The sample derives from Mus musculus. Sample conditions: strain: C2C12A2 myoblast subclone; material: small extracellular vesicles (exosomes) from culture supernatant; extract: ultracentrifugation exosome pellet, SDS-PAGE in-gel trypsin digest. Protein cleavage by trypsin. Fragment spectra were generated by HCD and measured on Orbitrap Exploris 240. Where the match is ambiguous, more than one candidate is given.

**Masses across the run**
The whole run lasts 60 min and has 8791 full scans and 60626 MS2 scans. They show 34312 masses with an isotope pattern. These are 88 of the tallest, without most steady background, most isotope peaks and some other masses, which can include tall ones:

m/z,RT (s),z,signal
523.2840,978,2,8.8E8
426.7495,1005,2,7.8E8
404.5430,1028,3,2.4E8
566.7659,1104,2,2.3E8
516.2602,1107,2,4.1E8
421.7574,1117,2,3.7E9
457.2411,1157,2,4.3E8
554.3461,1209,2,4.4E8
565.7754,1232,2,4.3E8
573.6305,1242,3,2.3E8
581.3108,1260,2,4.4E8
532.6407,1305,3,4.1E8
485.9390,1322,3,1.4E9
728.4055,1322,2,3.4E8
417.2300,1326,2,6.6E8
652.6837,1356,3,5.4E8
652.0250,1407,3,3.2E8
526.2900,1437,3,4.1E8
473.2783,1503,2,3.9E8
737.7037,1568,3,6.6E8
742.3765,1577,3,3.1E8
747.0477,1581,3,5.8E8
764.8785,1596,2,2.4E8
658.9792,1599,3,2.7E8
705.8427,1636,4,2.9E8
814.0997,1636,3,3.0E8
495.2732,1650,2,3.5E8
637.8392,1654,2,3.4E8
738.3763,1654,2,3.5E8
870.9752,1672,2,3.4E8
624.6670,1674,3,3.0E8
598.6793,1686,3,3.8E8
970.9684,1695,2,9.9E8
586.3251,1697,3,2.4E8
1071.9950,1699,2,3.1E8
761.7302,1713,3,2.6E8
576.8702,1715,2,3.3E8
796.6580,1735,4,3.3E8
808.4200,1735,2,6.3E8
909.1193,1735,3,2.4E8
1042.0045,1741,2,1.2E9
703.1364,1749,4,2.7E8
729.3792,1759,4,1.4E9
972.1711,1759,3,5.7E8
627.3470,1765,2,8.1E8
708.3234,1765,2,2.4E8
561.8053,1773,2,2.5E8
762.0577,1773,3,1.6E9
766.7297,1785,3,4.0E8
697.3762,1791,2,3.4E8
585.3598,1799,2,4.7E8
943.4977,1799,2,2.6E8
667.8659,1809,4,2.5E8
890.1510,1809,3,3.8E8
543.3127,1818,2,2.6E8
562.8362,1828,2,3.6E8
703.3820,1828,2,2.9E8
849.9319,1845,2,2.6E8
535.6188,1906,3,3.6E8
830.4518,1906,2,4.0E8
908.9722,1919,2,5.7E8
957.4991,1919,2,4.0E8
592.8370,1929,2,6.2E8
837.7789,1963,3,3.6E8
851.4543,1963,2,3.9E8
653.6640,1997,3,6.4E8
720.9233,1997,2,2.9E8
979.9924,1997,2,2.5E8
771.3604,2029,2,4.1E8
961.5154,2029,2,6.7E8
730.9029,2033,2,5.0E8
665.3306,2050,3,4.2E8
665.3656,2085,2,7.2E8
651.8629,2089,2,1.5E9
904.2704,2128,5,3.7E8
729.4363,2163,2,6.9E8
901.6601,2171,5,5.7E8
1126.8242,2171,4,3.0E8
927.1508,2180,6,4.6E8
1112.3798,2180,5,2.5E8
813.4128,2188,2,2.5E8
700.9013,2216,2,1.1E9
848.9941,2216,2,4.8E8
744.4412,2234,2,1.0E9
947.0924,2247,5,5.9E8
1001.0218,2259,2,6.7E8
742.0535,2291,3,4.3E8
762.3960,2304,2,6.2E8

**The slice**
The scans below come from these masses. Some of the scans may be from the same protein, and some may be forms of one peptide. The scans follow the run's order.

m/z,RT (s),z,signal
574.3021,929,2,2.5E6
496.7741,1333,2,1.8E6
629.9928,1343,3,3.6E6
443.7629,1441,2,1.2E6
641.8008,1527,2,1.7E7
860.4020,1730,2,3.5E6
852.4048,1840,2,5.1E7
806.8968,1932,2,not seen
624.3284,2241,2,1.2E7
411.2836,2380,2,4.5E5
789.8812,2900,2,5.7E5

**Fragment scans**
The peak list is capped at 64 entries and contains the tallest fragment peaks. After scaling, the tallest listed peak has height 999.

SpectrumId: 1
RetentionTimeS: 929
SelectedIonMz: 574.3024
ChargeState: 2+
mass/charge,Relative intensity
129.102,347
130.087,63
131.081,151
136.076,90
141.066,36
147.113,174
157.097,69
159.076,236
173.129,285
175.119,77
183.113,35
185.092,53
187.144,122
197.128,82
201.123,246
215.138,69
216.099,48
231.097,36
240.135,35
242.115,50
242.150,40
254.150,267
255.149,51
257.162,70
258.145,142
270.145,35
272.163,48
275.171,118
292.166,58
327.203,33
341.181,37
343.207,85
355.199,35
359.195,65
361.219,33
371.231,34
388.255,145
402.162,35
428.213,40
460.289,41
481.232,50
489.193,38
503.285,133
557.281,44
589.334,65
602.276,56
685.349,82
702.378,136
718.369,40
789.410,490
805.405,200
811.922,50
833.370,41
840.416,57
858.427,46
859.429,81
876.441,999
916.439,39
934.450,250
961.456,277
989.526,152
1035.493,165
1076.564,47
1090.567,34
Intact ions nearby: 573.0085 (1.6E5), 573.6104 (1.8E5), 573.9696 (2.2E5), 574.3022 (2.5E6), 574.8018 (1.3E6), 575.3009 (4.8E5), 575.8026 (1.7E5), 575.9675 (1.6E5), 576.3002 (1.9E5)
Marked peaks: [(147.113, "y1 +K"), (275.171, "y2 +Q"), (388.255, "y3 +L"), (503.285, "y4 +D"), (702.378, "y6 +QA"), (789.410, "y7 +S"), (876.441, "y8 +S"), (989.526, "y9 +L"), (1076.564, "y10 +S"), (159.076, "b2 +AS"), (272.163, "b3 +L"), (359.195, "b4 +S"), (129.102, "y1-H2O"), (130.087, "y1-NH3"), (257.162, "y2-H2O"), (258.145, "y2-NH3"), (371.231, "y3-NH3"), (685.349, "y6-NH3"), (858.427, "y8-H2O"), (141.066, "b2-H2O"), (254.150, "b3-H2O"), (341.181, "b4-H2O"), (428.213, "b5-H2O"), (131.081, "a2"), (173.129, "int. SL-CO"), (183.113, "int. SL-H2O"), (201.123, "int. SL"), (216.099, "int. SQ"), (242.150, "int. LQ"), (402.162, "int. SQAD")]
Sequences that fit:
- ASLSSQADLQK, 99%

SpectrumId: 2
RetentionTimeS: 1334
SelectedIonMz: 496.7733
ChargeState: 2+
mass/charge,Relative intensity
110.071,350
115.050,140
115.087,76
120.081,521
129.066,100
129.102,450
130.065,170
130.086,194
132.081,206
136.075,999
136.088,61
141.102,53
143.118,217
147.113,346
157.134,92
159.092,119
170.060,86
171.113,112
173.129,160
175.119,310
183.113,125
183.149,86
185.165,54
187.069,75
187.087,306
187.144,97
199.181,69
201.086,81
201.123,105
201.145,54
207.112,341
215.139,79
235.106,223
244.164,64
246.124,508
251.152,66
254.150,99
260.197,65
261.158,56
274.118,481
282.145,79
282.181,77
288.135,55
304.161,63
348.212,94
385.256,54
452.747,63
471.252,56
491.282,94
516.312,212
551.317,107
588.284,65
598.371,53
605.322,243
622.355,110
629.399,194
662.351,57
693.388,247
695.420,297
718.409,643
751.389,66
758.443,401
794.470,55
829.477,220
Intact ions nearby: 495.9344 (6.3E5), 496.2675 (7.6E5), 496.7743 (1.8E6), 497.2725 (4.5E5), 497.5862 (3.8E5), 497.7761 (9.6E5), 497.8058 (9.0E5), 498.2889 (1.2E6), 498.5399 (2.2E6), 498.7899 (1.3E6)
Marked peaks: [(175.119, "y1 +R"), (304.161, "y2 +E"), (516.312, "y4 +VL"), (629.399, "y5 +L"), (758.443, "y6 +E"), (829.477, "y7 +A"), (235.106, "b2 +YA"), (207.112, "a2"), (136.075, "immonium Y")]
Sequences that fit:
- YAELVLER, 99%

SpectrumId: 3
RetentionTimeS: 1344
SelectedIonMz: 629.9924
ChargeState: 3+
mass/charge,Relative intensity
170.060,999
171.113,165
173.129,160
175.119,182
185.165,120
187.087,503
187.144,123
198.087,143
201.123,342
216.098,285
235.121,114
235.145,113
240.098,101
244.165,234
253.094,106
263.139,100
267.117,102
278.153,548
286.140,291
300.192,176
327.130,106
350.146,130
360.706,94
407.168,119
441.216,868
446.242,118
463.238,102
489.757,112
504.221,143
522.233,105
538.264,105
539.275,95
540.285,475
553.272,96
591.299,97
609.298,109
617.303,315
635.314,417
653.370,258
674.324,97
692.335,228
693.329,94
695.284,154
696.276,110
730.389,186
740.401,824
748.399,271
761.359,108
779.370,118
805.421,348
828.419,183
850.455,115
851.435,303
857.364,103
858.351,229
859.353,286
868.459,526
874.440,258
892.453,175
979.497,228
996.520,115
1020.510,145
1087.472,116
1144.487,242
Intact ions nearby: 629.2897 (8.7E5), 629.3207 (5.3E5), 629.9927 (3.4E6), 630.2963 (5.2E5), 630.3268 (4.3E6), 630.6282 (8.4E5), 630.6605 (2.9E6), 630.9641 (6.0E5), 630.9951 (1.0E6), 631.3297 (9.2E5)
Marked peaks: [(278.153, "y2 +MK"), (441.216, "y3 +Y"), (540.285, "y4 +V"), (653.370, "y5 +L"), (740.401, "y6 +S"), (868.459, "y7 +Q"), (996.520, "y8 +Q"), (635.314, "b6"), (748.399, "b7 +L"), (805.421, "b8 +G"), (892.453, "b9 +S"), (1020.510, "b10 +Q"), (850.455, "y7-H2O"), (851.435, "y7-NH3"), (979.497, "y8-NH3"), (489.757, "y8-H2O²⁺"), (617.303, "b6-H2O"), (730.389, "b7-H2O"), (874.440, "b9-H2O"), (609.298, "b12-H2O²⁺"), (171.113, "int. LG"), (173.129, "int. SL-CO"), (198.087, "int. SQ-H2O"), (201.123, "int. SL"), (216.098, "int. SQ"), (235.121, "int. PH"), (235.145, "int. VY-CO"), (253.094, "int. HD"), (263.139, "int. VY"), (300.192, "int. SLV"), (350.146, "int. PHD"), (522.233, "int. PHDAT")]
Sequences that fit:
- LPHDATLGSQQSLVYMK, 99%

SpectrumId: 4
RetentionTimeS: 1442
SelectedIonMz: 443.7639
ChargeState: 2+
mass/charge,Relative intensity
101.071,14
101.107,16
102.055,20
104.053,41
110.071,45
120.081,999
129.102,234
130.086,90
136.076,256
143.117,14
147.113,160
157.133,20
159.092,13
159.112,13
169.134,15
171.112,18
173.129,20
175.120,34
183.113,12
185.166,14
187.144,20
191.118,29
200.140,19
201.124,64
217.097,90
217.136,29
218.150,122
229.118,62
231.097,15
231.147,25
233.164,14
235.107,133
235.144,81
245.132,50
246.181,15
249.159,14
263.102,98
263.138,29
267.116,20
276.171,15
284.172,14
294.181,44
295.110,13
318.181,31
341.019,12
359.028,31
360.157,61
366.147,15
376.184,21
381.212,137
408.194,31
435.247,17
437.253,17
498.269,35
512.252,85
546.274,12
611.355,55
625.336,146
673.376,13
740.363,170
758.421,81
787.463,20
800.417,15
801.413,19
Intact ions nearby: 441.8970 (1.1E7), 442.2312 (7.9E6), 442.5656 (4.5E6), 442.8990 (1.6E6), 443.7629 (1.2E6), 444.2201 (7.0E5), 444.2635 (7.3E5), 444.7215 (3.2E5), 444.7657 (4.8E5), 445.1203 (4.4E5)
Marked peaks: [(147.113, "y1 +K"), (294.181, "y2 +F"), (498.269, "y4 +GF"), (611.355, "y5 +L"), (758.421, "y6 +F"), (276.171, "b2 +KF"), (129.102, "y1-H2O"), (130.086, "y1-NH3"), (101.107, "a1"), (435.247, "prec-NH3²⁺"), (318.181, "int. FLG"), (120.081, "immonium F")]
Sequences that fit:
- KFLGFFK, 99%

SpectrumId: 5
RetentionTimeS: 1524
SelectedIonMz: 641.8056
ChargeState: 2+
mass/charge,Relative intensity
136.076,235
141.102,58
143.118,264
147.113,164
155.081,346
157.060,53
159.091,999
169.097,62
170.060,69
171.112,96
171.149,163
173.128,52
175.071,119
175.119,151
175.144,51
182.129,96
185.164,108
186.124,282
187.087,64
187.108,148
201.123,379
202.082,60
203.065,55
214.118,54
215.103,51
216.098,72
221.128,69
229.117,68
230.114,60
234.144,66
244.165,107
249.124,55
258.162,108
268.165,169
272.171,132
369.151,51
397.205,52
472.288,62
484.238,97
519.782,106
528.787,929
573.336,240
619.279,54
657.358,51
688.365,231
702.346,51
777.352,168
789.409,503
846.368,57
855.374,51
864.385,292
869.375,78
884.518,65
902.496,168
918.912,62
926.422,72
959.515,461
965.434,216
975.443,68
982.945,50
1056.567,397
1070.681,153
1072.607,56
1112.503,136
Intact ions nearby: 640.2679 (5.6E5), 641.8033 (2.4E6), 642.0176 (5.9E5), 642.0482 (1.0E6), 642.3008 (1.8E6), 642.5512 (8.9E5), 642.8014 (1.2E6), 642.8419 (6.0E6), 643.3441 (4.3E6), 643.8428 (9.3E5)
Marked peaks: [(175.119, "y1 +R"), (619.279, "y4 +WEE"), (777.352, "y6 +GT"), (864.385, "y7 +S"), (965.434, "y8 +T"), (1112.503, "y9 +F"), (171.112, "b2 +GI"), (846.368, "y7-H2O"), (143.118, "a2"), (159.091, "immonium W")]
Sequences that fit:
- GIFTSGTWEER, 99%

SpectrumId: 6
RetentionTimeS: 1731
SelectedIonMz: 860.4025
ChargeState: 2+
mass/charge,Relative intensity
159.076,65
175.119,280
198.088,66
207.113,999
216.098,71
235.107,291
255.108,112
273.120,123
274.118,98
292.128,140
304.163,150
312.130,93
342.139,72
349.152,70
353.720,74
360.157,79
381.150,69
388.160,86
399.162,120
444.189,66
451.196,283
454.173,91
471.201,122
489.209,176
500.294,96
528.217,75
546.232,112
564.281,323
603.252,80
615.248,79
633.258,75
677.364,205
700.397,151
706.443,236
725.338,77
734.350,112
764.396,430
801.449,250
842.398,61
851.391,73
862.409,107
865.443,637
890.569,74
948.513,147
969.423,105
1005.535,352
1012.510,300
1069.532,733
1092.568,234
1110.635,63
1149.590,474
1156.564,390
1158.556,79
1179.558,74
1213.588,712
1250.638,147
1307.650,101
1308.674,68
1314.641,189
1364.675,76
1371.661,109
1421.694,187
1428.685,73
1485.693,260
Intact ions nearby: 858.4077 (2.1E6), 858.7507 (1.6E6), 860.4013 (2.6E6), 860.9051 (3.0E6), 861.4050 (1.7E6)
Marked peaks: [(175.119, "y1 +R"), (304.163, "y2 +E"), (451.196, "y3 +M[+15.9949]"), (564.281, "y4 +L"), (677.364, "y5 +L"), (764.396, "y6 +S"), (865.443, "y7 +T"), (1012.510, "y8 +F"), (1069.532, "y9 +G"), (1156.564, "y10 +S"), (1213.588, "y11 +G"), (1314.641, "y12 +T"), (1371.661, "y13 +G"), (1428.685, "y14 +G"), (1485.693, "y15 +G"), (235.107, "b2 +SF"), (292.128, "b3 +G"), (349.152, "b4 +G"), (700.397, "y6-CH4SO"), (801.449, "y7-CH4SO"), (948.513, "y8-CH4SO"), (1005.535, "y9-CH4SO"), (1092.568, "y10-CH4SO"), (1149.590, "y11-CH4SO"), (1250.638, "y12-CH4SO"), (1307.650, "y13-CH4SO"), (1364.675, "y14-CH4SO"), (1421.694, "y15-CH4SO"), (734.350, "y15-H2O²⁺"), (274.118, "b3-H2O"), (388.160, "b5-H2O"), (489.209, "b6-H2O"), (546.232, "b7-H2O"), (633.258, "b8-H2O"), (207.113, "a2"), (851.391, "prec-H2O²⁺"), (159.076, "int. GT"), (198.088, "int. GGT-H2O"), (216.098, "int. GGT"), (273.120, "int. GGGT")]
Sequences that fit:
- SFGGGTGSGFTSLLM[+15.9949]ER, 99%

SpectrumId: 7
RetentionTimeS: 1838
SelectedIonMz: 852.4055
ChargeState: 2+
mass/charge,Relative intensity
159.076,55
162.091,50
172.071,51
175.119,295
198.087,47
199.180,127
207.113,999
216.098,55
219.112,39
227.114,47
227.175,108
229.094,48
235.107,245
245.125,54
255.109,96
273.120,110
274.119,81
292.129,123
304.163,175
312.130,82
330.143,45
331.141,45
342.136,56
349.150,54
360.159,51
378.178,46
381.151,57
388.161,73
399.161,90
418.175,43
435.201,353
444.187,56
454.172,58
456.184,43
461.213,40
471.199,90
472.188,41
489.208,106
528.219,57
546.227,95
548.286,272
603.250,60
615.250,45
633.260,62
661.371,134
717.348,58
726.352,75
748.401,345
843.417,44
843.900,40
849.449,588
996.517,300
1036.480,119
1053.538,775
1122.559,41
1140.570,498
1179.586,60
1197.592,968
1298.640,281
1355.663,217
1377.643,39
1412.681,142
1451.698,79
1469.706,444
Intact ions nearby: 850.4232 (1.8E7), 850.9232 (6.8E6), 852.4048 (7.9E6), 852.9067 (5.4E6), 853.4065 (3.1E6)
Compared with scan 6, the neutral mass is about 15.99 Da lighter. Recurring here: that scan's b2, b3, b4, y1 and y2. Shifted by that mass: scan 6's y3 to 435.201, y4 to 548.286, y5 to 661.371, y6 to 748.401, y7 to 849.449.
Marked peaks: [(175.119, "y1 +R"), (304.163, "y2 +E"), (435.201, "y3 +M"), (548.286, "y4 +L"), (661.371, "y5 +L"), (748.401, "y6 +S"), (849.449, "y7 +T"), (996.517, "y8 +F"), (1053.538, "y9 +G"), (1140.570, "y10 +S"), (1197.592, "y11 +G"), (1298.640, "y12 +T"), (1355.663, "y13 +G"), (1412.681, "y14 +G"), (1469.706, "y15 +G"), (235.107, "b2 +SF"), (292.129, "b3 +G"), (349.150, "b4 +G"), (418.175, "y3-NH3"), (1122.559, "y10-H2O"), (1179.586, "y11-H2O"), (1451.698, "y15-H2O"), (726.352, "y15-H2O²⁺"), (274.119, "b3-H2O"), (331.141, "b4-H2O"), (388.161, "b5-H2O"), (489.208, "b6-H2O"), (546.227, "b7-H2O"), (633.260, "b8-H2O"), (207.113, "a2"), (843.900, "prec-NH3²⁺"), (159.076, "int. GT"), (172.071, "int. GGG"), (198.087, "int. GGT-H2O"), (199.180, "int. LL-CO"), (216.098, "int. GGT"), (227.175, "int. LL"), (273.120, "int. GGGT")]
Sequences that fit:
- SFGGGTGSGFTSLLMER, 99%

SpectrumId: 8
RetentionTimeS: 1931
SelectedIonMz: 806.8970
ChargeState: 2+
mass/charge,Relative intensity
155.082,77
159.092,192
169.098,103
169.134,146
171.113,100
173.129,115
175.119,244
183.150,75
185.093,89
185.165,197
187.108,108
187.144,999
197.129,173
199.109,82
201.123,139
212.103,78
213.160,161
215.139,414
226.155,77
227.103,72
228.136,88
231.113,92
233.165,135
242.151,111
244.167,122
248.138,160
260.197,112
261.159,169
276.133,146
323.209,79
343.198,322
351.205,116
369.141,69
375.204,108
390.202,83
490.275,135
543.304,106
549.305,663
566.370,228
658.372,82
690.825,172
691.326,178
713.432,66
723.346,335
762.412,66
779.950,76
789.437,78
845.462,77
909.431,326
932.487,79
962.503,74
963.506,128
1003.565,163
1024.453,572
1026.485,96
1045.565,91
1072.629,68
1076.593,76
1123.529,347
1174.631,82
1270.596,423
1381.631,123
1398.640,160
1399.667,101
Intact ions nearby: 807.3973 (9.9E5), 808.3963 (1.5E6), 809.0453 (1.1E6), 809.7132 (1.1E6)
Marked peaks: [(351.205, "y3 +GFK"), (549.305, "y5 +PT"), (723.346, "y6 +C[+71.0371]"), (909.431, "y7 +W"), (1024.453, "y8 +D"), (1123.529, "y9 +V"), (1270.596, "y10 +F"), (1398.640, "y11 +Q"), (215.139, "b2 +TI"), (343.198, "b3 +Q"), (490.275, "b4 +F"), (1381.631, "y11-NH3"), (690.825, "y11-H2O²⁺"), (691.326, "y11-NH3²⁺"), (197.129, "b2-H2O"), (187.144, "a2"), (171.113, "int. PT-CO"), (199.109, "int. PT"), (242.151, "int. IQ"), (248.138, "int. QF-CO"), (276.133, "int. QF"), (375.204, "int. QFV"), (159.092, "immonium W")]
Sequences that fit:
- TIQFVDWC[+71.0371]PTGFK, 99%

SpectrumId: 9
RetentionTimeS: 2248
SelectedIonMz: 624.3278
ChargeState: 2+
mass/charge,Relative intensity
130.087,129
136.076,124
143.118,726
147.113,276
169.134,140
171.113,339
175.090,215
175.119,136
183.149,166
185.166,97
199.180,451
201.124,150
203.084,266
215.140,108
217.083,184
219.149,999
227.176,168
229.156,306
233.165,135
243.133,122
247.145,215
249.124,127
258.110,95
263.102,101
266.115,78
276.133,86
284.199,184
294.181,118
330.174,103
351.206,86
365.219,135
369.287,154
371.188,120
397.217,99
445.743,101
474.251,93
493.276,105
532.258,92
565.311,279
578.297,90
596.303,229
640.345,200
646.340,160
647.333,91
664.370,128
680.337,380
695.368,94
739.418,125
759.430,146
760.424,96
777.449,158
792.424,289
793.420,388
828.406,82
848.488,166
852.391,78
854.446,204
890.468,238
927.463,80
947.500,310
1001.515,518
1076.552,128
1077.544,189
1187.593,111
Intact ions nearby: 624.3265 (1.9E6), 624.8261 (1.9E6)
Marked peaks: [(147.113, "y1 +K"), (365.219, "y3 +FA"), (493.276, "y4 +Q"), (640.345, "y5 +F"), (739.418, "y6 +V"), (854.446, "y7 +D"), (1001.515, "y8 +F"), (247.145, "b2 +FV"), (130.087, "y1-NH3"), (201.124, "y2-NH3"), (219.149, "a2")]
Sequences that fit:
- FVFDVFQFAK, 99%

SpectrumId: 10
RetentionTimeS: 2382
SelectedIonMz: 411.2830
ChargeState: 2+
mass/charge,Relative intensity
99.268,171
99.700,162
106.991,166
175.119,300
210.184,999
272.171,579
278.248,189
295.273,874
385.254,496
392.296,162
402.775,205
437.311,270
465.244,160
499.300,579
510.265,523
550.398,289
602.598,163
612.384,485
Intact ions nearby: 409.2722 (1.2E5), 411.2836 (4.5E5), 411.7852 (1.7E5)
Marked peaks: [(175.119, "y1 +R"), (272.171, "y2 +P"), (385.254, "y3 +L"), (437.311, "b4"), (550.398, "b5 +L")]
Sequences that fit:
- LLLPLPR, 80%
- anything else, 20%

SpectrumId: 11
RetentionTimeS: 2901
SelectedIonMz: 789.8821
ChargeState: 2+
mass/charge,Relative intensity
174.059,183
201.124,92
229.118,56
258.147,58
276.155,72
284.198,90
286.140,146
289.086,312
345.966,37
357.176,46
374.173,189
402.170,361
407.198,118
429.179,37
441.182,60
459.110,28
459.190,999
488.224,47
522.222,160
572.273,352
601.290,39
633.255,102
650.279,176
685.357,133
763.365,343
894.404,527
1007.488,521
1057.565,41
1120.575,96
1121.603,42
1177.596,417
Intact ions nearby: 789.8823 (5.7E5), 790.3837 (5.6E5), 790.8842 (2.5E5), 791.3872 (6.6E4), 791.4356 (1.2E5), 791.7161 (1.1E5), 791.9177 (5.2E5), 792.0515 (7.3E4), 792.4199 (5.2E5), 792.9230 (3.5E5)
Marked peaks: [(276.155, "y2 +EK"), (407.198, "y3 +M"), (522.222, "y4 +D"), (650.279, "y5 +Q"), (763.365, "y6 +L"), (894.404, "y7 +M"), (1007.488, "y8 +L"), (1120.575, "y9 +L"), (1177.596, "y10 +G"), (174.059, "b1 +[+42.0106]-M"), (289.086, "b2 +D"), (402.170, "b3 +L"), (459.190, "b4 +G"), (572.273, "b5 +L"), (685.357, "b6 +L"), (258.147, "y2-H2O"), (633.255, "y5-NH3"), (441.182, "b4-H2O"), (374.173, "a3"), (201.124, "int. DL-CO"), (229.118, "int. DL"), (284.198, "int. LGL"), (286.140, "int. DLG"), (357.176, "int. LQD")]
Sequences that fit:
- [+42.0106]-MDLGLLMLQDMEK, 99%

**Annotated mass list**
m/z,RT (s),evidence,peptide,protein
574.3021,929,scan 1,ASLSSQADLQK,Cobl
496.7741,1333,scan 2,YAELVLER,Pcdhgc3
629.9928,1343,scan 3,LPHDATLGSQQSLVYMK,Cobl
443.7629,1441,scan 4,KFLGFFK,Cobl
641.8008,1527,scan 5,GIFTSGTWEER,Rab3gap1
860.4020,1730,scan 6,SFGGGTGSGFTSLLM[+15.9949]ER,Tuba1a (or a close relative)
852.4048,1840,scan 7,SFGGGTGSGFTSLLMER,Tuba1a (or a close relative)
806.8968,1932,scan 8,TIQFVDWC[+71.0371]PTGFK,Tuba1a (or a close relative)
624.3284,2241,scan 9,FVFDVFQFAK,Uap1l1
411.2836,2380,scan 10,LLLPLPR (uncertain),"Atrn (or a close relative), if the peptide is right"
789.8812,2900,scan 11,[+42.0106]-MDLGLLMLQDMEK,Renbp

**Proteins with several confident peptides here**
- Scans 1, 3 and 4: 3 peptides of Protein cordon-bleu (Cobl, Q5NBX1). These scans cover residues 39-55, 247-253 and 345-355 of its 1337 residues.
- Scans 6, 7 and 8: 2 peptides of Tubulin alpha-1A chain (Tuba1a, P68369). These scans cover residues 140-156 and 340-352 of its 451 residues. Each could also come from a close relative.